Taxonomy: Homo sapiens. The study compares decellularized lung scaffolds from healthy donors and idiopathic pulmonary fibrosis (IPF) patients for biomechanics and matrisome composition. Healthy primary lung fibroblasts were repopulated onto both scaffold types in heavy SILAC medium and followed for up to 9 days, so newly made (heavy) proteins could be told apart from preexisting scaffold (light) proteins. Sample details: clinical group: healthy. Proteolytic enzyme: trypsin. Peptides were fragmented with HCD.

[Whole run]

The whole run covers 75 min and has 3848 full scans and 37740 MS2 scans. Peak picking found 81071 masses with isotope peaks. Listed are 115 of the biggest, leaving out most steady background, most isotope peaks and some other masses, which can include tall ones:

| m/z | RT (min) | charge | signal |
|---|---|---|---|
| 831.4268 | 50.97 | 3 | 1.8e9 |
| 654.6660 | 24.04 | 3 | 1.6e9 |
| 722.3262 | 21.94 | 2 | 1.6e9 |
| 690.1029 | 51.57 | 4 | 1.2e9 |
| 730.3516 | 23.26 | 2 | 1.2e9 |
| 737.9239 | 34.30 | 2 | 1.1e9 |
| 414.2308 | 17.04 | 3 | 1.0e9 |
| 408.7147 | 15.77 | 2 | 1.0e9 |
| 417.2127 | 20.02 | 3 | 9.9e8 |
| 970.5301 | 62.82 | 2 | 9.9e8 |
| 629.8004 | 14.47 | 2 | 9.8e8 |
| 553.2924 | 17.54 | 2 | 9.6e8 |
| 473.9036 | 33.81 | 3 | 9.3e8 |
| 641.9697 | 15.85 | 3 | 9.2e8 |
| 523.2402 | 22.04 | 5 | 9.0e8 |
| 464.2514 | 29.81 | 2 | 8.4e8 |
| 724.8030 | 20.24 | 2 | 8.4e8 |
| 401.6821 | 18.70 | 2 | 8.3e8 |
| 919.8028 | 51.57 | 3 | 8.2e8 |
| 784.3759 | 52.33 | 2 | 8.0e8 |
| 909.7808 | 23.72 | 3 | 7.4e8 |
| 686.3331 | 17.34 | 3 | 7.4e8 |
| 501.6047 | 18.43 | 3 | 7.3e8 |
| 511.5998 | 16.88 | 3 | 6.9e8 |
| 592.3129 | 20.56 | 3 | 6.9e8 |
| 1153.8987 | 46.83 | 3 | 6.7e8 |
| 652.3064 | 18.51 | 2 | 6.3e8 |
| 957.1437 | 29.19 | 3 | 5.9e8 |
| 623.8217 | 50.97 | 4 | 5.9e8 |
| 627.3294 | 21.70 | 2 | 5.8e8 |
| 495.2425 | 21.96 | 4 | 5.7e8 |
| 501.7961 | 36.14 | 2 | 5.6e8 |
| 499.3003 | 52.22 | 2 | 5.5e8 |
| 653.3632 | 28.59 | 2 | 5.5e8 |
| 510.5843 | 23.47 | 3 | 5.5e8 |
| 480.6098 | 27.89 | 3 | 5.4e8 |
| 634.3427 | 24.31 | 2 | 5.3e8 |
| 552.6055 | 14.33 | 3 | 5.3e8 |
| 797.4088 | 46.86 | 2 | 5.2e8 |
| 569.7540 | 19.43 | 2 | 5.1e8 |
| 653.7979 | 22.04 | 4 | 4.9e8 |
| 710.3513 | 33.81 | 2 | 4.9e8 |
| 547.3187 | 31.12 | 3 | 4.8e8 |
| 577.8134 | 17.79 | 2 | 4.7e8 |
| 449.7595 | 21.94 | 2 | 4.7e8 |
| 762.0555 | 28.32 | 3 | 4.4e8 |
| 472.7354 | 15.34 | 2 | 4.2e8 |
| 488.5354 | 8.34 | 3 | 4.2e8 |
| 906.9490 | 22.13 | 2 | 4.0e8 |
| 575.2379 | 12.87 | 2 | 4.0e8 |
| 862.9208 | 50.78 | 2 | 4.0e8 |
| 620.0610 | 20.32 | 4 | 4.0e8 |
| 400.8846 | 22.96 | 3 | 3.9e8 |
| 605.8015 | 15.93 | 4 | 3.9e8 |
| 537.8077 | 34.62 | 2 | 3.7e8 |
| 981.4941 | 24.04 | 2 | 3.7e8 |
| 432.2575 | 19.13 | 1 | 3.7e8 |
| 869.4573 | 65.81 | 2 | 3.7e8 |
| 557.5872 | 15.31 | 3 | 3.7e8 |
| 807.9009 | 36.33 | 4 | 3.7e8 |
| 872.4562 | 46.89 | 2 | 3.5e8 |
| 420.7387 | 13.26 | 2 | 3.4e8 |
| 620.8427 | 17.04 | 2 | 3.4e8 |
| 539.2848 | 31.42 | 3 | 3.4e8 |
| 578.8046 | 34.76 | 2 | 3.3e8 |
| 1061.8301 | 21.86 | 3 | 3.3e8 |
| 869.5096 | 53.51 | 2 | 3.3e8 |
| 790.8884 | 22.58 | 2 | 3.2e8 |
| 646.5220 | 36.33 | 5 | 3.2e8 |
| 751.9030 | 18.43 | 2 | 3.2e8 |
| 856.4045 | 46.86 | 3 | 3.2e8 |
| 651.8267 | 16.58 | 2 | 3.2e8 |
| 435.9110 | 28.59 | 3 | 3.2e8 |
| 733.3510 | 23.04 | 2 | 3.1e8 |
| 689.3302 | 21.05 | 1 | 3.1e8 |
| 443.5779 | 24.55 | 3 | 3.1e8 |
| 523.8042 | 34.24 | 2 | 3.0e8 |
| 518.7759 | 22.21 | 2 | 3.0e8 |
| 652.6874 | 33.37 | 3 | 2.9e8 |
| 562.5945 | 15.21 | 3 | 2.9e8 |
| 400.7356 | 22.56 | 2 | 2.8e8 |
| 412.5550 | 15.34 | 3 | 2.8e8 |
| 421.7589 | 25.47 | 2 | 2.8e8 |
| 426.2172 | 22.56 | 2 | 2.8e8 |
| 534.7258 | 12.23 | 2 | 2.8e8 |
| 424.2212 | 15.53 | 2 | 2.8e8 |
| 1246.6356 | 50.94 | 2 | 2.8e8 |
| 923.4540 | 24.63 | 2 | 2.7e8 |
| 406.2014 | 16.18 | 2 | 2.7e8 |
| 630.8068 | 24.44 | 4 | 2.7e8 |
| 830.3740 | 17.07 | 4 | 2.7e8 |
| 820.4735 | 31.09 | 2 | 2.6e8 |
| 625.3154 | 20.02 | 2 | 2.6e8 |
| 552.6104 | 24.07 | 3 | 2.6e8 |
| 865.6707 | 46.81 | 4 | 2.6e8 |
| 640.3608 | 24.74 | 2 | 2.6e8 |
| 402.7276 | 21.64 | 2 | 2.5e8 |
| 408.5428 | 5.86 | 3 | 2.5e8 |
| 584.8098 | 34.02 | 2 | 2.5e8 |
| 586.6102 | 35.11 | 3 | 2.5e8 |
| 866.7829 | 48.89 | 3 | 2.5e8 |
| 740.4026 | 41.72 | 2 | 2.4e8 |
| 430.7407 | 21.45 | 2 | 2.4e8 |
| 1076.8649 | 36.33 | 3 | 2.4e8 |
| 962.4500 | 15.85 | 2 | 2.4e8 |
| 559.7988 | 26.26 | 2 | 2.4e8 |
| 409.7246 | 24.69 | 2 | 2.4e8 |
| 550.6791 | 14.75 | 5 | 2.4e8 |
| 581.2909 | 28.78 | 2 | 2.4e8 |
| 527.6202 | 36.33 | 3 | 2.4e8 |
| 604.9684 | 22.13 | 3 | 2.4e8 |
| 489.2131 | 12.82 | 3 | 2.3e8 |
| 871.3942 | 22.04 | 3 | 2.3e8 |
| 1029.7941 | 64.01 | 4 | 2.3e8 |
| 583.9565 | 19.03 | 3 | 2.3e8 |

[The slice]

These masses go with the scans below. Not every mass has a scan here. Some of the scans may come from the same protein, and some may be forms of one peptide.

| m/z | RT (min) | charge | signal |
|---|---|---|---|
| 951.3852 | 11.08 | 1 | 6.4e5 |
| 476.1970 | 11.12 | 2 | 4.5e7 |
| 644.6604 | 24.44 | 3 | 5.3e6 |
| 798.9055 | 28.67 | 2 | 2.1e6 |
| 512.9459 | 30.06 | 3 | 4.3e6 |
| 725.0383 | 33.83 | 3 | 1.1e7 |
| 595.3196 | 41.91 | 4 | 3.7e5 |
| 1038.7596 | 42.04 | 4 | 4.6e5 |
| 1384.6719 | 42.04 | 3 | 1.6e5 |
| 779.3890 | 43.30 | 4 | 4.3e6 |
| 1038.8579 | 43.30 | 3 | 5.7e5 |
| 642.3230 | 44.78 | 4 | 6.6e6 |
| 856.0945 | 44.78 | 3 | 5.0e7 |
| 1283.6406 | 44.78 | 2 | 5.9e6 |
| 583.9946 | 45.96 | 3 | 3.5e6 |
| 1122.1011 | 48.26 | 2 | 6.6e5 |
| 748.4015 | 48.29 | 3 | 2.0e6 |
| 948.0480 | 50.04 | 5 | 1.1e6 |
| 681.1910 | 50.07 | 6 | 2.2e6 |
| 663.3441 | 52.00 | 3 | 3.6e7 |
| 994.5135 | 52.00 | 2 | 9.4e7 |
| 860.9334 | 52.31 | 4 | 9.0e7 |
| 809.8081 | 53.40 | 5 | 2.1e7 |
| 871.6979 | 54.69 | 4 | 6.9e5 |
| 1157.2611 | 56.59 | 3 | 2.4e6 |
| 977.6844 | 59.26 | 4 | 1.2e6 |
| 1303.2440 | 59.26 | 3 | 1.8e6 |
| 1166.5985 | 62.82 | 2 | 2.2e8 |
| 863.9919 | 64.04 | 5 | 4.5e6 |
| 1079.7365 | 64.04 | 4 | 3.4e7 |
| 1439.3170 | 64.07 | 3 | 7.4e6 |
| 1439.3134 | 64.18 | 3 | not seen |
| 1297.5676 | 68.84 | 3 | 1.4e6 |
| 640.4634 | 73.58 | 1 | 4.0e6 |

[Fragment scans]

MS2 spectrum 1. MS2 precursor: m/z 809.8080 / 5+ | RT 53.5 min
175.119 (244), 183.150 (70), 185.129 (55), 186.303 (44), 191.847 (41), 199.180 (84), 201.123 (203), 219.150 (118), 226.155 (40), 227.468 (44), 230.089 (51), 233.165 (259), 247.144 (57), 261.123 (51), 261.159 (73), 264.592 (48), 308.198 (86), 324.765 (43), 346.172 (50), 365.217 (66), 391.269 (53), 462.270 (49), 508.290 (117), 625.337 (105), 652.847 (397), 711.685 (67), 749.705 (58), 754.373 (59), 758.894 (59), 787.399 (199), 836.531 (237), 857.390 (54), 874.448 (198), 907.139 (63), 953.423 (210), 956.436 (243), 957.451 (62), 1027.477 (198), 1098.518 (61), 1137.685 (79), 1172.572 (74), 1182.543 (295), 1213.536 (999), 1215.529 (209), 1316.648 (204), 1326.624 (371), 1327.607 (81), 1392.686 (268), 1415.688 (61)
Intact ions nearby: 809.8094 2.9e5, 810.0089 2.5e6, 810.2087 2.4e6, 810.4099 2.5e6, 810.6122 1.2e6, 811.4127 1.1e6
Fragment assignments: 175.119: y1, 508.290: y4, 652.847: y11^2, 758.894: y13^2, 749.705: y20^3, 787.399: y21^3, 907.139: y24^3, 261.123: b2, 625.337: b6, 754.373: b7, 956.436: b9, 1027.477: b10, 1098.518: b11, 1213.536: b12, 1326.624: b13, 219.150: internal VF-CO, 233.165: internal FL-CO, 247.144: internal VF, 261.159: internal FL, 365.217: internal PPAV, 462.270: internal PPPAV
Candidate peptides: {"YPPPAVESDAADIVFLIDSSEGVRPDGFAHIRDFVSR": "strong", "PYPPAVESDAADIVFLIDSSEGVRPDGFAHIRDFVSR": "very weak"}
These differ by one swap of neighbours.
From: Collagen alpha-3(VI) chain (COL6A3, P12111)

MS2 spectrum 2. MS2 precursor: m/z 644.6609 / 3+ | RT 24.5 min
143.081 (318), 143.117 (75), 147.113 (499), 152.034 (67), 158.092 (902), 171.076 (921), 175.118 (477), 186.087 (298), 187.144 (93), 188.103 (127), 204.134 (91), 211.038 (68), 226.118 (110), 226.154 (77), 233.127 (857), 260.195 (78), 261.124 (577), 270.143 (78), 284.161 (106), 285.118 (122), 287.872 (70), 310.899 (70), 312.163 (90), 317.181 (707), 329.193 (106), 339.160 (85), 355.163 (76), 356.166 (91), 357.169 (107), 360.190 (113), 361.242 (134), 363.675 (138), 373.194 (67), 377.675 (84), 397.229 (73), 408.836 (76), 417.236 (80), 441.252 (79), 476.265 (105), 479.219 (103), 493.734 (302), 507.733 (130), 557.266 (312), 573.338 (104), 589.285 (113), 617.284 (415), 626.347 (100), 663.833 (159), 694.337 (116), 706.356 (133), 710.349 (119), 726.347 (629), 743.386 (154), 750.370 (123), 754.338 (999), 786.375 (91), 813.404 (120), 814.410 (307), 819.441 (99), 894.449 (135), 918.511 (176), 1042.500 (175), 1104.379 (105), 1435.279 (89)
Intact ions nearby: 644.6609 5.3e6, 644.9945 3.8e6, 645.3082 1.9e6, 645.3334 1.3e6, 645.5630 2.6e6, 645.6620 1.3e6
Fragment assignments: 147.113: y1, 260.195: y2, 361.242: y3, 476.265: y4, 706.356: y6, 819.441: y7, 918.511: y8, 617.284: b5, 754.338: b6, 377.675: b6^2, 507.733: b8^2, 557.266: b9^2, 786.375: b13^2, 589.285: a5, 726.347: a6, 360.190: internal PYV
Candidate peptides: {"NMRSQHPYVLTEDTLK": "very strong"}
From: Collagen alpha-3(VI) chain (COL6A3, P12111)

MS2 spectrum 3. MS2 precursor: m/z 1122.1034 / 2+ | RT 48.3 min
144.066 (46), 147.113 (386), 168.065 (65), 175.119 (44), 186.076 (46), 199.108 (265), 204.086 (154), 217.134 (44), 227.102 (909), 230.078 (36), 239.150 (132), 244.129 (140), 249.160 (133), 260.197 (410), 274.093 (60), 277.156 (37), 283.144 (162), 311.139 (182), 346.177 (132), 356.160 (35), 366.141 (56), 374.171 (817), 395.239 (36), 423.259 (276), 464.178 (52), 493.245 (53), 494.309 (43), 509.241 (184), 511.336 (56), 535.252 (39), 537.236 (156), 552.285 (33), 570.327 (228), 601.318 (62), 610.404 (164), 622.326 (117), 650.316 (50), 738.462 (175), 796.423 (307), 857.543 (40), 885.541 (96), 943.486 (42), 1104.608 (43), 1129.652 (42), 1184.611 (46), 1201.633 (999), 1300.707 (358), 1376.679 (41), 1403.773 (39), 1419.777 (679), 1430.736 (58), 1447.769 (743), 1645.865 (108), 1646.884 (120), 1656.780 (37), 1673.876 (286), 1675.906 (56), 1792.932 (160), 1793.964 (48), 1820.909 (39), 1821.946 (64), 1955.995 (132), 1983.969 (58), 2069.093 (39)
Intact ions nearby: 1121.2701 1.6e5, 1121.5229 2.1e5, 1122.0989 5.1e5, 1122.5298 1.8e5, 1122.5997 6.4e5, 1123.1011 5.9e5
Fragment assignments: 147.113: y1, 260.197: y2, 423.259: y3, 570.327: y4, 796.423: y6, 943.486: y7, 511.336: b5, 610.404: b6, 738.462: b7, 885.541: b8, 1201.633: b11, 601.318: b11^2, 1300.707: b12, 1447.769: b13, 1673.876: b15, 1820.909: b16, 1983.969: b17, 239.150: b2-NH3, 395.239: b4-NH3, 494.309: b5-NH3, 1184.611: b11-NH3, 1430.736: b13-NH3, 1419.777: a13, 1645.865: a15, 1792.932: a16, 1955.995: a17, 199.108: internal PE-CO, 227.102: internal PE, 230.078: internal ND, 249.160: internal YL-CO, 277.156: internal YL, 283.144: internal FY-CO, 311.139: internal FY, 356.160: internal FPE-H2O, 374.171: internal FPE, 464.178: internal FSND, 537.236: internal PEFY, 650.316: internal PEFYL
Candidate peptides: {"VRVGVVQFSNDVFPEFYLK": "very strong"}
From: Collagen alpha-3(VI) chain (COL6A3, P12111)

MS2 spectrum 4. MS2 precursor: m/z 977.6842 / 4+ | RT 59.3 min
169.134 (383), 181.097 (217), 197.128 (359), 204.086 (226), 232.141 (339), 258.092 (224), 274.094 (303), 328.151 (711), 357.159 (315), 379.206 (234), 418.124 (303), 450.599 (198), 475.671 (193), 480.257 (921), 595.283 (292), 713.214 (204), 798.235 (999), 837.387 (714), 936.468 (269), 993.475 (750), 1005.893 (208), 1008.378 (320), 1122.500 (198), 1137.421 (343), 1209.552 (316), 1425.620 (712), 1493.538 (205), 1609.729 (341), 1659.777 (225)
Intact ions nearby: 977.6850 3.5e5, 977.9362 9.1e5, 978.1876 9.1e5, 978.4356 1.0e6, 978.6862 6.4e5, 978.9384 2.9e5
Fragment assignments: 232.141: y2, 379.206: y3, 480.257: y4, 595.283: y5, 837.387: y7, 936.468: y8, 993.475: y9, 1122.500: y10, 1209.552: y11, 1425.620: y13, 1609.729: y15, 258.092: b2, 418.124: b3, 798.235: b6, 1008.378: b8, 1137.421: b9, 169.134: internal PV-CO, 197.128: internal PV, 328.151: internal PTE, 357.159: internal C(cam)PV
Candidate peptides: {"C(cam)PC(cam)C(cam)YGPLEC(cam)PVFPTELAFALDTSEGVNQDTFGR": "strong"}
From: Collagen alpha-3(VI) chain (COL6A3, P12111)

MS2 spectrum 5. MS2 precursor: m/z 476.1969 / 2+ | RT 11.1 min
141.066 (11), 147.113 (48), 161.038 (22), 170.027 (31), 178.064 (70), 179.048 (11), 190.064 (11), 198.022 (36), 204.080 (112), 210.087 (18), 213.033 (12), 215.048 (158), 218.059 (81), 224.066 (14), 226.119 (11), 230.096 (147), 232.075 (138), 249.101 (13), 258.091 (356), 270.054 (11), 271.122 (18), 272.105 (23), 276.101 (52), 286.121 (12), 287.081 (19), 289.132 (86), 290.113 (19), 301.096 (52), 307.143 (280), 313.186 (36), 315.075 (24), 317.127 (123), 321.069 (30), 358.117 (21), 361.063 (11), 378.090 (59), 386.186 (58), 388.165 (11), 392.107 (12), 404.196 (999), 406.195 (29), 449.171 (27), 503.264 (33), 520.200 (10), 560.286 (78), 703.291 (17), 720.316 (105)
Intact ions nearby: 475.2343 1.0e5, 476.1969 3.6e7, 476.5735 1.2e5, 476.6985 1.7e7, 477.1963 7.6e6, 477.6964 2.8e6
Fragment assignments: 147.113: y1, 307.143: y2, 404.196: y3, 503.264: y4, 560.286: y5, 720.316: y6, 232.075: b2, 392.107: b3, 289.132: y2-H2O, 386.186: y3-H2O, 703.291: y6-NH3, 204.080: a2, 190.064: internal C(cam)G-CO, 218.059: internal C(cam)G, 230.096: internal PC(cam)-CO, 258.091: internal PC(cam), 317.127: internal C(cam)GV, 321.069: internal C(cam)C(cam), 378.090: internal C(cam)C(cam)G
Candidate peptides: {"AC(cam)C(cam)GVPC(cam)K": "very strong"}
From: Collagen alpha-3(VI) chain (COL6A3, P12111)

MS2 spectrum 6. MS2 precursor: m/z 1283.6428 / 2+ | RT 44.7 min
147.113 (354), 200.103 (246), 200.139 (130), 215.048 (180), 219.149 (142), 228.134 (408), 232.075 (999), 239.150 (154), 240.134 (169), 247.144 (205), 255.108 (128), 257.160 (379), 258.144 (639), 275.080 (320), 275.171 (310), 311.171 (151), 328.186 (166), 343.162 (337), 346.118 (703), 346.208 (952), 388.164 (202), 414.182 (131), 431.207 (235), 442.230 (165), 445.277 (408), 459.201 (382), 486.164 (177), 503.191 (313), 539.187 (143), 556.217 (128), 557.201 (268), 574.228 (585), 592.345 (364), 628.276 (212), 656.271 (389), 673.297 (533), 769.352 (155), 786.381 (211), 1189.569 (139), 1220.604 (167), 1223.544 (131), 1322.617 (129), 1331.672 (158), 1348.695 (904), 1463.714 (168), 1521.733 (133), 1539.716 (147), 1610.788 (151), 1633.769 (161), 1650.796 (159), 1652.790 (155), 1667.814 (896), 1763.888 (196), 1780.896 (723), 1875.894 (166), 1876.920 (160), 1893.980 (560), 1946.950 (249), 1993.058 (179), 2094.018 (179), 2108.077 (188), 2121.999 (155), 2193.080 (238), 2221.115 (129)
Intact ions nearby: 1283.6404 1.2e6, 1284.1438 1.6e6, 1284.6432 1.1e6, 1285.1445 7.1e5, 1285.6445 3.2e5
Fragment assignments: 147.113: y1, 275.171: y2, 346.208: y3, 445.277: y4, 592.345: y5, 1348.695: y12, 1463.714: y13, 1610.788: y14, 1667.814: y15, 1780.896: y16, 1893.980: y17, 1993.058: y18, 2108.077: y19, 232.075: b2, 346.118: b3, 459.201: b4, 574.228: b5, 673.297: b6, 786.381: b7, 1633.769: b15, 2121.999: b19, 257.160: y2-H2O, 258.144: y2-NH3, 1331.672: y12-NH3, 1650.796: y15-NH3, 556.217: b5-H2O, 557.201: b5-NH3, 656.271: b6-NH3, 769.352: b7-NH3, 431.207: a4, 2094.018: a19, 200.103: internal AQ, 200.139: internal NL-CO, 219.149: internal VF-CO, 228.134: internal NL, 247.144: internal VF, 275.080: internal C(cam)N, 328.186: internal LDV, 343.162: internal NLD, 388.164: internal C(cam)NL, 442.230: internal NLDV, 503.191: internal C(cam)NLD
Candidate peptides: {"AC(cam)NLDVILGFDGSRDQNVFVAQK": "very strong"}
From: Collagen alpha-3(VI) chain (COL6A3, P12111)

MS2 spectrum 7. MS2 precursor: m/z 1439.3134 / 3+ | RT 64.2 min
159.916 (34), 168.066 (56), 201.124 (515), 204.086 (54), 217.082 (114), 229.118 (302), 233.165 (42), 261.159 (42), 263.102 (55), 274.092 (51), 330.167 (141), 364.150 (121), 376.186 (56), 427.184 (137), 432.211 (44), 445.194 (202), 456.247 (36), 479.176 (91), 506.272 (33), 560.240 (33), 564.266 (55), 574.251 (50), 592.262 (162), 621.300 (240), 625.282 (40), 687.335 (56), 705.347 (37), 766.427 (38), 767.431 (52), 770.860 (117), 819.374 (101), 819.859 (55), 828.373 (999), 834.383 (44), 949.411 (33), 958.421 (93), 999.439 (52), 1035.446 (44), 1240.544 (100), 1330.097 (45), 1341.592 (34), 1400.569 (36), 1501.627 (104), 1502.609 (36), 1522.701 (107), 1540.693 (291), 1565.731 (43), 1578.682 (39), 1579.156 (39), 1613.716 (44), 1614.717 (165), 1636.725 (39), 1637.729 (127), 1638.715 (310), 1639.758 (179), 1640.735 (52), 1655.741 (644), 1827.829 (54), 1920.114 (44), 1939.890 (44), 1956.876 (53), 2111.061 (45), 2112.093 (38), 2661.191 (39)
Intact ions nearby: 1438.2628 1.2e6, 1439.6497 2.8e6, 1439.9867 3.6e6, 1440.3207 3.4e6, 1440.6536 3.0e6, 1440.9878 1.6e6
Fragment assignments: 621.300: y5, 1655.741: y14, 828.373: y14^2, 1578.682: y26^2, 229.118: b2, 330.167: b3, 445.194: b4, 592.262: b5, 705.347: b6, 834.383: b7, 2661.191: b22, 1637.729: y14-H2O, 1638.715: y14-NH3, 819.374: y14-H2O^2, 819.859: y14-NH3^2, 427.184: b4-H2O, 574.251: b5-H2O, 687.335: b6-H2O, 770.860: b13-H2O^2, 201.124: a2, 564.266: a5, 217.082: internal TD, 233.165: internal FL-CO, 261.159: internal FL, 263.102: internal DF, 364.150: internal TDF, 376.186: internal DFL, 456.247: internal LENV
Candidate peptides: {"DLTDFLENVLTC(cam)HVC(cam)LDIC(cam)NIDPSC(cam)GFGSWRPSFRD": "strong"}
From: Collagen alpha-3(VI) chain (COL6A3, P12111)

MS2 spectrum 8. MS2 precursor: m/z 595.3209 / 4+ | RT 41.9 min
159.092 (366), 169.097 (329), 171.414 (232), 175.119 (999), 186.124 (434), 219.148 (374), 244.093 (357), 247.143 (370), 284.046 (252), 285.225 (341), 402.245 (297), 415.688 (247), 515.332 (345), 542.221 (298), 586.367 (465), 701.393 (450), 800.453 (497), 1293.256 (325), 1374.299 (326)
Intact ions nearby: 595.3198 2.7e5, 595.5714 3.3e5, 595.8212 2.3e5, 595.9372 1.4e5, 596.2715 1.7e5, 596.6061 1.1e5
Fragment assignments: 175.119: y1, 402.245: y3, 515.332: y4, 586.367: y5, 701.393: y6, 244.093: b2, 186.124: internal KG, 219.148: internal VF-CO, 247.143: internal VF
Candidate peptides: {"DQNVFVAQKGFESKVDAILNR": "strong"}
From: Collagen alpha-3(VI) chain (COL6A3, P12111)

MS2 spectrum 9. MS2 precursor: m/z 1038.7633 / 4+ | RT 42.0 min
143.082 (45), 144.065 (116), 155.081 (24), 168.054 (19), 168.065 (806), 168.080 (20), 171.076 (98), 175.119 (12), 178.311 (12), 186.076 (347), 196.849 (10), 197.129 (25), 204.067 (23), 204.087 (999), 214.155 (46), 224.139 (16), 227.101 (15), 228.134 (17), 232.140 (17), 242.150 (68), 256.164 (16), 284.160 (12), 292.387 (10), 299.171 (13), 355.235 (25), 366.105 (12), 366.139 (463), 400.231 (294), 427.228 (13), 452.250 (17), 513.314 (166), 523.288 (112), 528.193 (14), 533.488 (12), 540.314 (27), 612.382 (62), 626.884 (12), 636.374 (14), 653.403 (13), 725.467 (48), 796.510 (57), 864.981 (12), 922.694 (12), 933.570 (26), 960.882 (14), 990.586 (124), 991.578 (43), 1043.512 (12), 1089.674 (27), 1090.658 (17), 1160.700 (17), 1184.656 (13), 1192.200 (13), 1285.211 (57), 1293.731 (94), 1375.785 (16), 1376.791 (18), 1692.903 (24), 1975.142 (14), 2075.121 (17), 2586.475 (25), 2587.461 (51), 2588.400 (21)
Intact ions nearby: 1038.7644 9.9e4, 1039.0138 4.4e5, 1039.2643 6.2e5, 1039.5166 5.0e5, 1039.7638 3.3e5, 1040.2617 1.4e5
Fragment assignments: 175.119: y1, 232.140: y2, 400.231: y4, 513.314: y5, 612.382: y6, 725.467: y7, 796.510: y8, 933.570: y9, 990.586: y10, 1089.674: y11, 1160.700: y12, 1375.785: y14, 242.150: b2, 355.235: b3, 540.314: b5, 653.403: b6, 224.139: b2-H2O, 452.250: b4-NH3, 523.288: b5-NH3, 636.374: b6-NH3, 214.155: a2, 144.065: ox HexNAc fragment, 168.065: ox HexNAc-2H2O, 186.076: ox HexNAc-H2O, 204.087: ox HexNAc, 366.139: ox HexHexNAc, 528.193: ox Hex2HexNAc, 1192.200: Y0^2, 1293.731: Y1^2, 2586.475: Y1, 228.134: internal IN, 299.171: internal INA, 427.228: internal NALQ, 1376.791: y14 iso1, 2587.461: Y1 iso1
Candidate peptides: {"QLINALQINNTAVGHALVLPAGR plus an N-glycan near 1769 Da; its composition is open": "strong"}
From: Collagen alpha-3(VI) chain (COL6A3, P12111)

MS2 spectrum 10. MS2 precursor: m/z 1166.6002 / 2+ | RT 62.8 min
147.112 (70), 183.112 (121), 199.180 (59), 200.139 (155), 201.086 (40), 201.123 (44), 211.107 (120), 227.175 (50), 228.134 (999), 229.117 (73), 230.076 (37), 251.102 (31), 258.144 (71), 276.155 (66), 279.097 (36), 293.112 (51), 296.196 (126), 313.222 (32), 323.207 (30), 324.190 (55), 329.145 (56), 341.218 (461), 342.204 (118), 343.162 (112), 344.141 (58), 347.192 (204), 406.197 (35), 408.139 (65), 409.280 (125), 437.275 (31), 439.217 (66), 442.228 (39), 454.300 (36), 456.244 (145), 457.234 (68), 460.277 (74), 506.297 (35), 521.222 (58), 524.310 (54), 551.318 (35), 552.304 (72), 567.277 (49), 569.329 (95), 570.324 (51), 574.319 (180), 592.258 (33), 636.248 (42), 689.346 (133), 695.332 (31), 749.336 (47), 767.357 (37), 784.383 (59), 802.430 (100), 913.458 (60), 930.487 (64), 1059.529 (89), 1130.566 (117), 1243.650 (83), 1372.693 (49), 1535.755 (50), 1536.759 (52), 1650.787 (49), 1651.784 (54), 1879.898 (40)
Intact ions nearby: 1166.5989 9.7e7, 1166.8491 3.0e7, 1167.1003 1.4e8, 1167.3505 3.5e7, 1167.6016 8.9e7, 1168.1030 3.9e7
Fragment assignments: 147.112: y1, 276.155: y2, 347.192: y3, 460.277: y4, 574.319: y5, 689.346: y6, 802.430: y7, 930.487: y8, 1059.529: y9, 1130.566: y10, 1243.650: y11, 1372.693: y12, 1535.755: y13, 1650.787: y14, 228.134: b2, 341.218: b3, 454.300: b4, 569.329: b5, 258.144: y2-H2O, 913.458: y8-NH3, 211.107: b2-NH3, 323.207: b3-H2O, 324.190: b3-NH3, 437.275: b4-NH3, 551.318: b5-H2O, 552.304: b5-NH3, 200.139: a2, 313.222: a3, 199.180: internal LL-CO, 201.086: internal AE, 201.123: internal LD-CO, 227.175: internal LL, 229.117: internal LD, 230.076: internal DN, 251.102: internal DY-CO, 279.097: internal DY, 293.112: internal YE, 329.145: internal AEQ, 342.204: internal LLD, 343.162: internal LDN, 406.197: internal YEL, 408.139: internal DYE, 442.228: internal LAEQ, 456.244: internal NLLD, 521.222: internal LDYE, 1536.759: y13 iso1, 1651.784: y14 iso1
Candidate peptides: {"LNLLDLDYELAEQLDNIAEK": "very strong"}
From: Collagen alpha-3(VI) chain (COL6A3, P12111)

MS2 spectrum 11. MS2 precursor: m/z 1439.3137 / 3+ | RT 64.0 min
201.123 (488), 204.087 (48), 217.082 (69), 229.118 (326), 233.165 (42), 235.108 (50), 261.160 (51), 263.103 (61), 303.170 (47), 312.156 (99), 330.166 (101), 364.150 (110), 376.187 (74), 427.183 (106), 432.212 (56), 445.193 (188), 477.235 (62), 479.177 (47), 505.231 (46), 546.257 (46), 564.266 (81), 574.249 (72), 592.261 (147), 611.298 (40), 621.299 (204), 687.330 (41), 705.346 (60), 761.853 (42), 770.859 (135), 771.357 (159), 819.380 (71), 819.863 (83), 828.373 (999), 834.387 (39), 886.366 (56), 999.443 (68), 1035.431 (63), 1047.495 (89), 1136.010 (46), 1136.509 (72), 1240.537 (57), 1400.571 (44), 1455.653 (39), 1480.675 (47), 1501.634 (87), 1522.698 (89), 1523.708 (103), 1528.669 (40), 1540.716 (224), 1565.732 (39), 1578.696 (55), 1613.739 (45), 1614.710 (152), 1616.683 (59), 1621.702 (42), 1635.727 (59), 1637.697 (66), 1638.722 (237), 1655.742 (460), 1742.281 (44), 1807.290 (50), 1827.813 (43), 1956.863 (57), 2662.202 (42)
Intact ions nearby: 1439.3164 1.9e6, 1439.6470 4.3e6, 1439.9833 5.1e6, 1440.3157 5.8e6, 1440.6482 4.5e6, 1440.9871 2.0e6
Same precursor as scan 7 and at about the same time. The peaks in common include scan 7's b3, b4, b5, b6, b7, y5, y14 and y14^2.
Fragment assignments: 621.299: y5, 1655.742: y14, 828.373: y14^2, 999.443: y17^2, 1136.010: y19^2, 229.118: b2, 330.166: b3, 445.193: b4, 592.261: b5, 705.346: b6, 834.387: b7, 1047.495: b9, 1638.722: y14-NH3, 819.863: y14-NH3^2, 312.156: b3-H2O, 427.183: b4-H2O, 574.249: b5-H2O, 687.330: b6-H2O, 1540.716: b13-H2O, 770.859: b13-H2O^2, 771.357: b13-NH3^2, 201.123: a2, 564.266: a5, 217.082: internal TD, 233.165: internal FL-CO, 235.108: internal SF, 261.160: internal FL, 263.103: internal DF, 364.150: internal TDF, 376.187: internal DFL, 477.235: internal LTDF, 505.231: internal DFLE, 1136.509: y19^2 iso1
Candidate peptides: {"DLTDFLENVLTC(cam)HVC(cam)LDIC(cam)NIDPSC(cam)GFGSWRPSFRD": "strong"}
From: Collagen alpha-3(VI) chain (COL6A3, P12111)

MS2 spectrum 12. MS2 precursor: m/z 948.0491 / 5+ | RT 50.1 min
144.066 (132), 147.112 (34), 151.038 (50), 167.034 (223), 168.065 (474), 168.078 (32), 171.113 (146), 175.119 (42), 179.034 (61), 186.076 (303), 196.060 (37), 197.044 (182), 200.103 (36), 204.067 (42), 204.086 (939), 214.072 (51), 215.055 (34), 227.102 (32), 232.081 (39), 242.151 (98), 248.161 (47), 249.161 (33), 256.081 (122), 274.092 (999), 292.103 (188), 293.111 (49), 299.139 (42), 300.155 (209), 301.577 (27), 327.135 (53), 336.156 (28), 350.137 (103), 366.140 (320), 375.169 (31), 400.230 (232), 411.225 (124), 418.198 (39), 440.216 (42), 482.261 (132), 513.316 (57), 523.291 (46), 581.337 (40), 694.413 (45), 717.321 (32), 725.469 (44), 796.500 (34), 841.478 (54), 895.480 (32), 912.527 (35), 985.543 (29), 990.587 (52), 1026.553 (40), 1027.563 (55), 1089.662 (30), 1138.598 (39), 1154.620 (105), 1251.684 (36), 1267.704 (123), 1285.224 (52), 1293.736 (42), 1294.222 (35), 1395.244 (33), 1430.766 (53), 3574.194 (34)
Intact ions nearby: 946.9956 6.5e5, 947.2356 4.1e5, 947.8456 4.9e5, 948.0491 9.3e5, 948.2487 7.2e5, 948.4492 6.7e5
Fragment assignments: none
Candidate peptides: unassigned

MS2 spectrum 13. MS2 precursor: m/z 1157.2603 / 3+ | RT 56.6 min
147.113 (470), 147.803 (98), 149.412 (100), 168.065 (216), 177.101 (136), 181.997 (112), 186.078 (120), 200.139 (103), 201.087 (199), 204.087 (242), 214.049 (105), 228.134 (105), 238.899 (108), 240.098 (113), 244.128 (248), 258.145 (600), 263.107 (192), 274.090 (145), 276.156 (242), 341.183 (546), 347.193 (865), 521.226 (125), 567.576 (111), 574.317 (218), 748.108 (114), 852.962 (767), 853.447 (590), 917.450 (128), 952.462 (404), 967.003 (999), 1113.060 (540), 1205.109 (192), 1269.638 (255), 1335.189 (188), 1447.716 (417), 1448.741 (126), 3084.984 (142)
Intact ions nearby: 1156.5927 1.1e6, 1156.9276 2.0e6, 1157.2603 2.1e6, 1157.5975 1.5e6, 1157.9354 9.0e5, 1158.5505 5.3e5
Fragment assignments: 147.113: y1, 276.156: y2, 347.193: y3, 574.317: y5, 967.003: b16^2, 1113.060: b18^2, 1205.109: b20^2, 1269.638: b21^2, 1447.716: b24^2, 258.145: y2-H2O, 177.101: a2, 200.139: internal LN-CO, 201.087: internal AE, 228.134: internal LN, 521.226: internal LDYE
Candidate peptides: {"GFMYDRPLRLNLLDLDYELAEQLDNIAEK isolated at M+2": "strong"}
From: Collagen alpha-3(VI) chain (COL6A3, P12111)

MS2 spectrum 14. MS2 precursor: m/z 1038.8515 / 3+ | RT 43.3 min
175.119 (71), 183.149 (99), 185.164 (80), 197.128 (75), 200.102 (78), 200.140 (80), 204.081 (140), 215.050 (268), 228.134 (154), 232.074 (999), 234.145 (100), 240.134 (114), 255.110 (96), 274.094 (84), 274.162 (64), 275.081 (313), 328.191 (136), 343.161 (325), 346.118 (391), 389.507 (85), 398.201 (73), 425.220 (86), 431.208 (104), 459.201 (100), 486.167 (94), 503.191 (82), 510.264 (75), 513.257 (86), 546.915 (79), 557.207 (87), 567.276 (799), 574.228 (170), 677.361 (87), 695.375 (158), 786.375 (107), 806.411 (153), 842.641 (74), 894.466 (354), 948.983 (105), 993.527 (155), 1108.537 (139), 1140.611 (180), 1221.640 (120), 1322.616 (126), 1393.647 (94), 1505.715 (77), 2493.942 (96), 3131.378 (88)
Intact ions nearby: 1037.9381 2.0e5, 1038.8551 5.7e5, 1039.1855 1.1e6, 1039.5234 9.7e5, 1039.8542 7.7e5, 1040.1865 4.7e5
Relative to scan 6, the neutral mass is about 548.26 Da heavier. Shared peaks include scan 6's b2, b3, b4, b5 and b7. Moved by the same mass: that scan's y1 to 695.375 (y6 here), y3 to 894.466 (y8 here), y4 to 993.527 (y9 here), y5 to 1140.611 (y10 here).
Fragment assignments: 234.145: y2, 567.276: y5, 695.375: y6, 894.466: y8, 993.527: y9, 1140.611: y10, 677.361: y12^2, 948.983: y17^2, 1108.537: y20^2, 1221.640: y22^2, 232.074: b2, 346.118: b3, 459.201: b4, 574.228: b5, 786.375: b7, 806.411: y7-NH3, 557.207: b5-NH3, 204.081: a2, 431.208: a4, 200.102: internal AQ, 200.140: internal NL-CO, 228.134: internal NL, 275.081: internal C(cam)N, 343.161: internal NLD, 503.191: internal C(cam)NLD
Candidate peptides: {"AC(cam)NLDVILGFDGSRDQNVFVAQKGFESK": "very strong"}
From: Collagen alpha-3(VI) chain (COL6A3, P12111)

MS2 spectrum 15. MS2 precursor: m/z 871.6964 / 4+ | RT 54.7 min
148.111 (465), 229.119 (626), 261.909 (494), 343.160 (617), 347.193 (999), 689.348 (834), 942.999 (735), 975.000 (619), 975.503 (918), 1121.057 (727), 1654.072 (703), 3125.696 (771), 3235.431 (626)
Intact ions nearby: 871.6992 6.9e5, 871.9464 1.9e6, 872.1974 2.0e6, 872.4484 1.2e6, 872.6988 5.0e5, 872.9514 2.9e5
Fragment assignments: 347.193: y3, 689.348: y6, 975.000: b16^2, 1121.057: b18^2, 343.160: internal LDN, 975.503: b16^2 iso1
Candidate peptides: {"GFM(ox)YDRPLRLNLLDLDYELAEQLDNIAEK": "weak"}
From: Collagen alpha-3(VI) chain (COL6A3, P12111), if the peptide is right

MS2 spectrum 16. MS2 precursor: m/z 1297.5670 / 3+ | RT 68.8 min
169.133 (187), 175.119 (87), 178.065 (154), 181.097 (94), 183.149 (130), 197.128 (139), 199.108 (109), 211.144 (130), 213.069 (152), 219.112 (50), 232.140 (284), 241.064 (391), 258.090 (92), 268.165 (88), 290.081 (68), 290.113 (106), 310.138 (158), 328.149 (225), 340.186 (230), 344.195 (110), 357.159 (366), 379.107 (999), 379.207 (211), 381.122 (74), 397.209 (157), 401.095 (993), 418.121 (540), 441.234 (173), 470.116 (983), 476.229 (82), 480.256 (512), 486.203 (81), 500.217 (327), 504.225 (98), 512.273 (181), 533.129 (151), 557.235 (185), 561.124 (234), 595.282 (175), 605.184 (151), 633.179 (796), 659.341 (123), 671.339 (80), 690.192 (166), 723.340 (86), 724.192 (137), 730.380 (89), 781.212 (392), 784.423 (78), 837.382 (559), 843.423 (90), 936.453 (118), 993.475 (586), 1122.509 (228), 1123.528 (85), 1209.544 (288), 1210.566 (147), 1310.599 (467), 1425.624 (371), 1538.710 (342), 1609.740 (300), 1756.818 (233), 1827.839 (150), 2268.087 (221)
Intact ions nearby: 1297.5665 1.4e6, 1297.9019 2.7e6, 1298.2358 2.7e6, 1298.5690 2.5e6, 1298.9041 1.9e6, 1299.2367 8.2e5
Compared with scan 4, the neutral mass is about 17.03 Da lighter. Shared peaks include scan 4's y5, y7, y8, y9, y10, y11, y13 and y15. Moved by the same mass: that scan's b2 to 241.064, b3 to 401.095, b6 to 781.212.
Fragment assignments: 175.119: y1, 232.140: y2, 379.207: y3, 480.256: y4, 595.282: y5, 723.340: y6, 837.382: y7, 936.453: y8, 993.475: y9, 1122.509: y10, 1209.544: y11, 1310.599: y12, 1425.624: y13, 1538.710: y14, 1609.740: y15, 1756.818: y16, 1827.839: y17, 2268.087: y21, 241.064: b2, 401.095: b3, 561.124: b4, 724.192: b5, 781.212: b6, 213.069: a2, 533.129: a4, 169.133: internal PV-CO, 181.097: internal PT-H2O, 183.149: internal PL-CO, 197.128: internal PV, 199.108: internal PT, 211.144: internal PL, 219.112: internal AF, 258.090: internal PC(cam), 268.165: internal GPL, 290.081: internal EC(cam), 310.138: internal PTE-H2O, 328.149: internal PTE, 340.186: internal PLE, 344.195: internal PVF, 357.159: internal C(cam)PV, 381.122: internal C(cam)YG, 397.209: internal GPLE, 418.121: internal PC(cam)C(cam), 441.234: internal PTEL, 486.203: internal EC(cam)PV, 500.217: internal PLEC(cam), 504.225: internal C(cam)PVF, 512.273: internal PTELA, 659.341: internal PTELAF, 671.339: internal PVFPTE
Candidate peptides: {"C(pyrocam)PC(cam)C(cam)YGPLEC(cam)PVFPTELAFALDTSEGVNQDTFGR": "moderate"}
From: Collagen alpha-3(VI) chain (COL6A3, P12111), if the peptide is right

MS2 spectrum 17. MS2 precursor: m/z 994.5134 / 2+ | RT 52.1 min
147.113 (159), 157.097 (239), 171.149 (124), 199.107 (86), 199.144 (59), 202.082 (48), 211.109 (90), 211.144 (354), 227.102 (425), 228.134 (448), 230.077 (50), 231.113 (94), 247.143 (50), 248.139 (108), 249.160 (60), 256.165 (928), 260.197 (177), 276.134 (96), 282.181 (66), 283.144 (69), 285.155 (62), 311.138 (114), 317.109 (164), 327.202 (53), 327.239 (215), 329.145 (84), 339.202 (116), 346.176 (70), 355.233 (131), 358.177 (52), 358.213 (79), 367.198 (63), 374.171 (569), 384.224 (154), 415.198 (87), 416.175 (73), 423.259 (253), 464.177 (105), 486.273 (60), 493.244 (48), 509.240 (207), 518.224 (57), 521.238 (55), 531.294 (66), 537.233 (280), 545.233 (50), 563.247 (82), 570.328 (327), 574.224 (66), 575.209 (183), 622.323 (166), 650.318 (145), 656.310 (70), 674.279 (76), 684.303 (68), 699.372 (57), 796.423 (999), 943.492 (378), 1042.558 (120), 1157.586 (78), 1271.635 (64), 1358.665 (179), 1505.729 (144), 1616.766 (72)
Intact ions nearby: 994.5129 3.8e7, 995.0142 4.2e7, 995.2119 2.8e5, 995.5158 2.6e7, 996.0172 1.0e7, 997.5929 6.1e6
Compared with scan 3, this peptide measures about 255.18 Da lighter. The peaks in common include scan 3's y1, y2, y3, y4, y6 and y7. Moved by the same mass: scan 3's b6 to 355.233 (b4 here).
Fragment assignments: 147.113: y1, 260.197: y2, 423.259: y3, 570.328: y4, 699.372: y5, 796.423: y6, 943.492: y7, 1042.558: y8, 1157.586: y9, 1271.635: y10, 1358.665: y11, 1505.729: y12, 157.097: b2, 256.165: b3, 355.233: b4, 1616.766: y13-NH3, 327.239: a4, 171.149: internal VV-CO, 199.107: internal PE-CO, 199.144: internal VV, 202.082: internal SN, 227.102: internal PE, 228.134: internal VQ, 230.077: internal ND, 247.143: internal VF, 248.139: internal QF-CO, 276.134: internal QF, 283.144: internal FY-CO, 311.138: internal FY, 317.109: internal SND, 327.202: internal VVQ, 329.145: internal NDV, 374.171: internal FPE, 384.224: internal GVVQ, 416.175: internal SNDV, 464.177: internal FSND, 521.238: internal FPEF, 537.233: internal PEFY, 650.318: internal PEFYL
Candidate peptides: {"VGVVQFSNDVFPEFYLK": "very strong"}
From: Collagen alpha-3(VI) chain (COL6A3, P12111)

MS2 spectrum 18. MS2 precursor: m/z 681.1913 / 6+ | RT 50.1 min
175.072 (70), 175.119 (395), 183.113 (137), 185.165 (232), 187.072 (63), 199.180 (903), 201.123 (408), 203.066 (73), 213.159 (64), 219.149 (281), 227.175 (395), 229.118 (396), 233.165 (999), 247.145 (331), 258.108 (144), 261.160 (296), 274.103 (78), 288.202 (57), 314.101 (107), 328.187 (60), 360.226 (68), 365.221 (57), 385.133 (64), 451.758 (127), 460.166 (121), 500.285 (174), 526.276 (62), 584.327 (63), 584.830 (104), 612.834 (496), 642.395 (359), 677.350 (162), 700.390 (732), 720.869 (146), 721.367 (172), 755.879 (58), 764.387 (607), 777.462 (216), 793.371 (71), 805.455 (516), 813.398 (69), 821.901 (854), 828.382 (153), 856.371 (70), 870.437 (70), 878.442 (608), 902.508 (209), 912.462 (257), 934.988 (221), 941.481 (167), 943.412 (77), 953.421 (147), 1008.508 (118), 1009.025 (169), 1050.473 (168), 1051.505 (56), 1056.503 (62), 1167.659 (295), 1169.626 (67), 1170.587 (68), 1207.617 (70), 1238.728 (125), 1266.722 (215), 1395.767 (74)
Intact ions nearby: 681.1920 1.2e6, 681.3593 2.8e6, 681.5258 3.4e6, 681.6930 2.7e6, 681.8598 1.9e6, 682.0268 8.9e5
Fragment assignments: 175.119: y1, 288.202: y2, 700.390: y6, 912.462: y8, 612.834: y11^2, 677.350: y12^2, 720.869: y13^2, 764.387: y14^2, 821.901: y15^2, 878.442: y16^2, 934.988: y17^2, 1008.508: y18^2, 1207.617: y22^2, 227.175: b2, 642.395: b6, 805.455: b7, 902.508: b8, 451.758: b8^2, 500.285: b9^2, 1167.659: b11, 584.327: b11^2, 1266.722: b12, 1395.767: b13, 870.437: b17^2, 526.276: y9-NH3^2, 755.879: y14-NH3^2, 813.398: y15-NH3^2, 199.180: a2, 777.462: a7, 1238.728: a12, 175.072: internal SS, 185.165: internal IV-CO, 187.072: internal DA, 201.123: internal VE-CO, 203.066: internal SD, 213.159: internal IV, 219.149: internal VF-CO, 229.118: internal VE, 233.165: internal FL-CO, 247.145: internal VF, 258.108: internal DAA, 261.160: internal FL, 274.103: internal SDA, 328.187: internal DIV, 360.226: internal IVF, 721.367: y13^2 iso1
Candidate peptides: {"LLASTRYPPPAVESDAADIVFLIDSSEGVRPDGFAHIR": "very strong"}
From: Collagen alpha-3(VI) chain (COL6A3, P12111)

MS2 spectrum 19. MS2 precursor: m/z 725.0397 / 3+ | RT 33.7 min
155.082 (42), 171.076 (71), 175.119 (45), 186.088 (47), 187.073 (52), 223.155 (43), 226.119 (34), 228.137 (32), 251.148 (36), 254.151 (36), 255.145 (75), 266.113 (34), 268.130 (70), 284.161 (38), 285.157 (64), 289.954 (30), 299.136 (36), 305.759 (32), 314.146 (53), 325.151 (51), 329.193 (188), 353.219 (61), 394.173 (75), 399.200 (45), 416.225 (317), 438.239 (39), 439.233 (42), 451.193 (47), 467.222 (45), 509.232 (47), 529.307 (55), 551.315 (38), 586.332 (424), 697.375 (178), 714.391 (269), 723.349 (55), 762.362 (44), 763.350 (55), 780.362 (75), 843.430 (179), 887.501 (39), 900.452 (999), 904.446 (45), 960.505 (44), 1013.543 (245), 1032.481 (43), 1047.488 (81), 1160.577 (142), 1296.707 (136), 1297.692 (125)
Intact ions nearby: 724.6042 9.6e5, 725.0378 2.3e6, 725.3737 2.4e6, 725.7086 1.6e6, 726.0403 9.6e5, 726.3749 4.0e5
Fragment assignments: 175.119: y1, 329.193: y3, 416.225: y4, 529.307: y5, 586.332: y6, 714.391: y7, 843.430: y8, 900.452: y9, 1013.543: y10, 1296.707: y13, 697.375: y14^2, 314.146: b4, 723.349: b9, 780.362: b10, 1047.488: b13, 1160.577: b14, 255.145: y2-NH3, 399.200: y4-NH3, 285.157: y6-NH3^2, 394.173: b5-NH3, 762.362: b10-H2O, 763.350: b10-NH3, 155.082: internal GP, 171.076: internal GP(ox), 186.088: internal QG, 187.073: internal GE, 226.119: internal GPA, 268.130: internal GPP(ox), 284.161: internal P(ox)GL, 299.136: internal GP(ox)AG, 325.151: internal GPP(ox)G, 467.222: internal PAGP(ox)AG, 509.232: internal P(ox)AGPP(ox)G
Candidate peptides: {"GAQGPAGP(ox)AGPP(ox)GLIGEQGISGPR": "weak", "GAQGP(ox)AGPAGPP(ox)GLIGEQGISGPR": "very weak"}
The doubt is over which residue is modified.
From: Collagen alpha-3(VI) chain (COL6A3, P12111), if the peptide is right

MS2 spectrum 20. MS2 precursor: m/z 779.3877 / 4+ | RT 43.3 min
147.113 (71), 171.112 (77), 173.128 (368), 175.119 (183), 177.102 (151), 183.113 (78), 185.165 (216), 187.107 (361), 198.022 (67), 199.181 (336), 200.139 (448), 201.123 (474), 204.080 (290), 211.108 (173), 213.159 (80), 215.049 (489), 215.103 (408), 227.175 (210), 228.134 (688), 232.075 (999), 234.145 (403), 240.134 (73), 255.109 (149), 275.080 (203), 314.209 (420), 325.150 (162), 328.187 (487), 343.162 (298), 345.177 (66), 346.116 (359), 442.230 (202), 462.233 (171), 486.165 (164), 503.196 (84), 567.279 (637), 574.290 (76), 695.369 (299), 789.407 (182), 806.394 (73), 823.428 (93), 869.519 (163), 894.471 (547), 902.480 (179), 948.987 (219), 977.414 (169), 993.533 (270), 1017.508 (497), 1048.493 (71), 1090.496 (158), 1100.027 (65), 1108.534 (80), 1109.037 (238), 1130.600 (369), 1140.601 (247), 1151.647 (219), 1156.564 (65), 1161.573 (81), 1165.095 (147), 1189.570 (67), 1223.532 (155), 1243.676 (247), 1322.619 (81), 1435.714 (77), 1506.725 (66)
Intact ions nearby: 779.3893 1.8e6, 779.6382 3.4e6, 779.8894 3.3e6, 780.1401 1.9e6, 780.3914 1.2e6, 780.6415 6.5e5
The same neutral mass as scan 14, at another charge and at about the same time. Shared peaks include scan 14's y2, y5, y6, y8, y9, y10, y17^2 and y20^2.
Fragment assignments: 147.113: y1, 234.145: y2, 567.279: y5, 695.369: y6, 823.428: y7, 894.471: y8, 993.533: y9, 1140.601: y10, 948.987: y17^2, 1108.534: y20^2, 1165.095: y21^2, 232.075: b2, 346.116: b3, 345.177: y3-H2O, 806.394: y7-NH3, 1100.027: y20-NH3^2, 1156.564: y21-NH3^2, 204.080: a2, 328.187: internal LDV, 343.162: internal NLD, 442.230: internal NLDV, 462.233: internal KGFE
Candidate peptides: {"AC(cam)NLDVILGFDGSRDQNVFVAQKGFESK": "strong"}
From: Collagen alpha-3(VI) chain (COL6A3, P12111)

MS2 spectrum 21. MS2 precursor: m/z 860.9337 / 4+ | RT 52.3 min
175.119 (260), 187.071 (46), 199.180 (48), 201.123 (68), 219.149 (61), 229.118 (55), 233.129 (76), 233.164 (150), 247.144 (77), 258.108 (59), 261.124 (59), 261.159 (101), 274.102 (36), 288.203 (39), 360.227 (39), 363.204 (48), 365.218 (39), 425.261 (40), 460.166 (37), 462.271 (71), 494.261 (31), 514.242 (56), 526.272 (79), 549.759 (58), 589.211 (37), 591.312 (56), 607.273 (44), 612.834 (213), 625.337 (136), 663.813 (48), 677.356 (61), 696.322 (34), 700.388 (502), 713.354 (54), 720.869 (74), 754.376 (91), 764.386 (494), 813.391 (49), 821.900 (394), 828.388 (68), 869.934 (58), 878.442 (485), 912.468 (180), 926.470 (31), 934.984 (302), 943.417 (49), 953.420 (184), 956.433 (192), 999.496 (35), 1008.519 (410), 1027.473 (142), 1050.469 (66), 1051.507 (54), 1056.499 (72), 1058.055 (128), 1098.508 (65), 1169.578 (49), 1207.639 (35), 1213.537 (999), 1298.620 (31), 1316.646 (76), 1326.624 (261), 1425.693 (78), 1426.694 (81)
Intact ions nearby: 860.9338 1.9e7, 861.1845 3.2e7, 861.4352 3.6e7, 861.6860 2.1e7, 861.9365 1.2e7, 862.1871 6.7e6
Fragment assignments: 175.119: y1, 288.203: y2, 425.261: y3, 700.388: y6, 912.468: y8, 612.834: y11^2, 677.356: y12^2, 720.869: y13^2, 764.386: y14^2, 821.900: y15^2, 878.442: y16^2, 934.984: y17^2, 1008.519: y18^2, 1058.055: y19^2, 1207.639: y22^2, 261.124: b2, 526.272: b5, 625.337: b6, 754.376: b7, 956.433: b9, 1027.473: b10, 1098.508: b11, 1213.537: b12, 1326.624: b13, 1425.693: b14, 813.391: y15-NH3^2, 869.934: y16-NH3^2, 926.470: y17-NH3^2, 233.129: a2, 1298.620: a13, 187.071: internal DA, 201.123: internal VE-CO, 219.149: internal VF-CO, 229.118: internal VE, 233.164: internal FL-CO, 247.144: internal VF, 258.108: internal DAA, 261.159: internal FL, 274.102: internal SDA, 360.227: internal IVF, 365.218: internal PPAV, 494.261: internal PPAVE, 1426.694: b14 iso1
Candidate peptides: {"PYPPAVESDAADIVFLIDSSEGVRPDGFAHIR": "weak", "YPPPAVESDAADIVFLIDSSEGVRPDGFAHIR": "very weak"}
These differ by one swap of neighbours.

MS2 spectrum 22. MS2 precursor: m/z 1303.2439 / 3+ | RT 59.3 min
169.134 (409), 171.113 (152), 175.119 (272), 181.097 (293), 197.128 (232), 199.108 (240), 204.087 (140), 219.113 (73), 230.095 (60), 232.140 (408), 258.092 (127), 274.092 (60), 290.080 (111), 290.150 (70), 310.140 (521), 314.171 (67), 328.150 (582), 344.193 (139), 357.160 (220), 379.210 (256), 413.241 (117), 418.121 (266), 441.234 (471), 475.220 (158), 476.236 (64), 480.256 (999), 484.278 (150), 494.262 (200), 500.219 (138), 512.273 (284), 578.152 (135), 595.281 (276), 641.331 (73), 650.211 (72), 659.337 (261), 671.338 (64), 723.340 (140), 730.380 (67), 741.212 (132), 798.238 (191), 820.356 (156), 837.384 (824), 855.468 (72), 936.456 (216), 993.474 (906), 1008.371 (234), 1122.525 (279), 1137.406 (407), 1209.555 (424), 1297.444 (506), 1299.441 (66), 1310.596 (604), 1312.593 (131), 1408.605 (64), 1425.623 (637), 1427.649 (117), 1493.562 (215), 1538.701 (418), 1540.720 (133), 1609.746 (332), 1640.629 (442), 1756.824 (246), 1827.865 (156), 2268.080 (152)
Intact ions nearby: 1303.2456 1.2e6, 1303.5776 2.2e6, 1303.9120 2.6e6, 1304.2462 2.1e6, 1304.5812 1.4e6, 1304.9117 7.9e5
The same neutral mass as scan 4, in a different charge state and at about the same time. Shared peaks include scan 4's y5, y7, y8, y9, y10, y11, y13 and y15.
Fragment assignments: 175.119: y1, 232.140: y2, 379.210: y3, 480.256: y4, 595.281: y5, 723.340: y6, 837.384: y7, 936.456: y8, 993.474: y9, 1122.525: y10, 1209.555: y11, 1310.596: y12, 1425.623: y13, 1538.701: y14, 1609.746: y15, 1756.824: y16, 1827.865: y17, 2268.080: y21, 258.092: b2, 418.121: b3, 578.152: b4, 741.212: b5, 798.238: b6, 1008.371: b8, 1137.406: b9, 1297.444: b10, 1493.562: b12, 1640.629: b13, 820.356: y7-NH3, 1408.605: y13-NH3, 230.095: a2, 169.134: internal PV-CO, 171.113: internal PT-CO, 181.097: internal PT-H2O, 197.128: internal PV, 199.108: internal PT, 219.113: internal AF, 290.080: internal EC(cam), 290.150: internal AFA, 310.140: internal PTE-H2O, 314.171: internal ELA, 328.150: internal PTE, 357.160: internal C(cam)PV, 441.234: internal PTEL, 475.220: internal FPTE, 500.219: internal PLEC(cam), 512.273: internal PTELA, 659.337: internal PTELAF, 671.338: internal PVFPTE
Candidate peptides: {"C(cam)PC(cam)C(cam)YGPLEC(cam)PVFPTELAFALDTSEGVNQDTFGR": "very strong"}
From: Collagen alpha-3(VI) chain (COL6A3, P12111)

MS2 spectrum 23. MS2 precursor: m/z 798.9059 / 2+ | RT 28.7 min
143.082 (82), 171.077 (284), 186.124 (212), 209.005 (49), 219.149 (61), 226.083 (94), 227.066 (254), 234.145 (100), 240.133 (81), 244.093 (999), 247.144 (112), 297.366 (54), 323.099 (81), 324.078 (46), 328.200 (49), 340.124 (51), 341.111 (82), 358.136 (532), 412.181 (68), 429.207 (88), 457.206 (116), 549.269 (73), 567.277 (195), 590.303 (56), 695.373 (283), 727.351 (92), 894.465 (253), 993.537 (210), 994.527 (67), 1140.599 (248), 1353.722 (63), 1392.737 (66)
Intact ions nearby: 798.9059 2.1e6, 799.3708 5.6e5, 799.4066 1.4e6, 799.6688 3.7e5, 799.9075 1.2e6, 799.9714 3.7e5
Against scan 20, this peptide measures about 1517.72 Da lighter. The peaks in common include that scan's y2, y5, y6, y8, y9 and y10.
Fragment assignments: 234.145: y2, 567.277: y5, 695.373: y6, 894.465: y8, 993.537: y9, 1140.599: y10, 1353.722: y12, 244.093: b2, 358.136: b3, 457.206: b4, 549.269: y5-H2O, 226.083: b2-H2O, 227.066: b2-NH3, 340.124: b3-H2O, 341.111: b3-NH3, 429.207: a4, 186.124: internal KG, 219.149: internal VF-CO, 247.144: internal VF, 328.200: internal AQK
Candidate peptides: {"DQNVFVAQKGFESK": "very strong"}
From: Collagen alpha-3(VI) chain (COL6A3, P12111)

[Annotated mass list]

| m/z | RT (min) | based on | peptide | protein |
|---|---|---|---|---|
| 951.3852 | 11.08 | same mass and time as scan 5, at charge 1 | AC(cam)C(cam)GVPC(cam)K | COL6A3 |
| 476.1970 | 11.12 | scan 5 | AC(cam)C(cam)GVPC(cam)K | COL6A3 |
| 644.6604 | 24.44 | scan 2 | NMRSQHPYVLTEDTLK | COL6A3 |
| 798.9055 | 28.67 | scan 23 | DQNVFVAQKGFESK | COL6A3 |
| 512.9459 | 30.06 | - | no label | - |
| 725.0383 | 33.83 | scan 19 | GAQGPAGP(ox)AGPP(ox)GLIGEQGISGPR (only a guess) | COL6A3, if the peptide is right |
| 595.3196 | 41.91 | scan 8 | DQNVFVAQKGFESKVDAILNR | COL6A3 |
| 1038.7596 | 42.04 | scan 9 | QLINALQINNTAVGHALVLPAGR, glycosylated (about 1769 Da of glycan, composition uncertain) | COL6A3 |
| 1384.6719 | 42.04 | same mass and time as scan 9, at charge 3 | QLINALQINNTAVGHALVLPAGR plus an N-glycan near 1769 Da; its composition is open | COL6A3 |
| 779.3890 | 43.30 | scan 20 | AC(cam)NLDVILGFDGSRDQNVFVAQKGFESK | COL6A3 |
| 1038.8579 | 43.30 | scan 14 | AC(cam)NLDVILGFDGSRDQNVFVAQKGFESK | COL6A3 |
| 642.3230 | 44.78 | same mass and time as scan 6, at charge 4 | AC(cam)NLDVILGFDGSRDQNVFVAQK | COL6A3 |
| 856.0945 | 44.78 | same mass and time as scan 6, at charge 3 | AC(cam)NLDVILGFDGSRDQNVFVAQK | COL6A3 |
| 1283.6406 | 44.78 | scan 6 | AC(cam)NLDVILGFDGSRDQNVFVAQK | COL6A3 |
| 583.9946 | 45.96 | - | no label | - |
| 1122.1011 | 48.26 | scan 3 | VRVGVVQFSNDVFPEFYLK | COL6A3 |
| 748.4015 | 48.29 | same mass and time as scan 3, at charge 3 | VRVGVVQFSNDVFPEFYLK | COL6A3 |
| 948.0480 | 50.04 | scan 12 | no label | - |
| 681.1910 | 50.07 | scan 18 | LLASTRYPPPAVESDAADIVFLIDSSEGVRPDGFAHIR | COL6A3 |
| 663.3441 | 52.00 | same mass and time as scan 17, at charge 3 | VGVVQFSNDVFPEFYLK | COL6A3 |
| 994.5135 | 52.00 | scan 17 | VGVVQFSNDVFPEFYLK | COL6A3 |
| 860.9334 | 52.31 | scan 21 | PYPPAVESDAADIVFLIDSSEGVRPDGFAHIR (only a guess) | - |
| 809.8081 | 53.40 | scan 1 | YPPPAVESDAADIVFLIDSSEGVRPDGFAHIRDFVSR | COL6A3 |
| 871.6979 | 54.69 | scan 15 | GFM(ox)YDRPLRLNLLDLDYELAEQLDNIAEK (uncertain) | COL6A3, if the peptide is right |
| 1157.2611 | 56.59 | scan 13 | GFMYDRPLRLNLLDLDYELAEQLDNIAEK isolated at M+2 | COL6A3 |
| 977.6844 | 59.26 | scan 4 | C(cam)PC(cam)C(cam)YGPLEC(cam)PVFPTELAFALDTSEGVNQDTFGR | COL6A3 |
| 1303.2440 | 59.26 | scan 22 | C(cam)PC(cam)C(cam)YGPLEC(cam)PVFPTELAFALDTSEGVNQDTFGR | COL6A3 |
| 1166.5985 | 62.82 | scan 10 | LNLLDLDYELAEQLDNIAEK | COL6A3 |
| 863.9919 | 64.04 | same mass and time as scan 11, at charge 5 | DLTDFLENVLTC(cam)HVC(cam)LDIC(cam)NIDPSC(cam)GFGSWRPSFRD | COL6A3 |
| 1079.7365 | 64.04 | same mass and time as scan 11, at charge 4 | DLTDFLENVLTC(cam)HVC(cam)LDIC(cam)NIDPSC(cam)GFGSWRPSFRD | COL6A3 |
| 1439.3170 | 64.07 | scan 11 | DLTDFLENVLTC(cam)HVC(cam)LDIC(cam)NIDPSC(cam)GFGSWRPSFRD | COL6A3 |
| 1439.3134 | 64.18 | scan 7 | DLTDFLENVLTC(cam)HVC(cam)LDIC(cam)NIDPSC(cam)GFGSWRPSFRD | COL6A3 |
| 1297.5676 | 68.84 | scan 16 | C(pyrocam)PC(cam)C(cam)YGPLEC(cam)PVFPTELAFALDTSEGVNQDTFGR (uncertain) | COL6A3, if the peptide is right |
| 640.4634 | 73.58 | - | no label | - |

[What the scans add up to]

- Scans 1, 2, 3, 4, 5, 6, 7, 8, 9, 10, 11, 13, 14, 17, 18, 20, 22 and 23: 15 peptides of Collagen alpha-3(VI) chain (COL6A3, P12111). These scans cover residues 1419-1461, 1473-1491, 1834-1868, 1916-1931, 1999-2035, 2387-2420 and 2550-2608 of its 3177 residues. Scans 15, 16 and 19 may belong here too.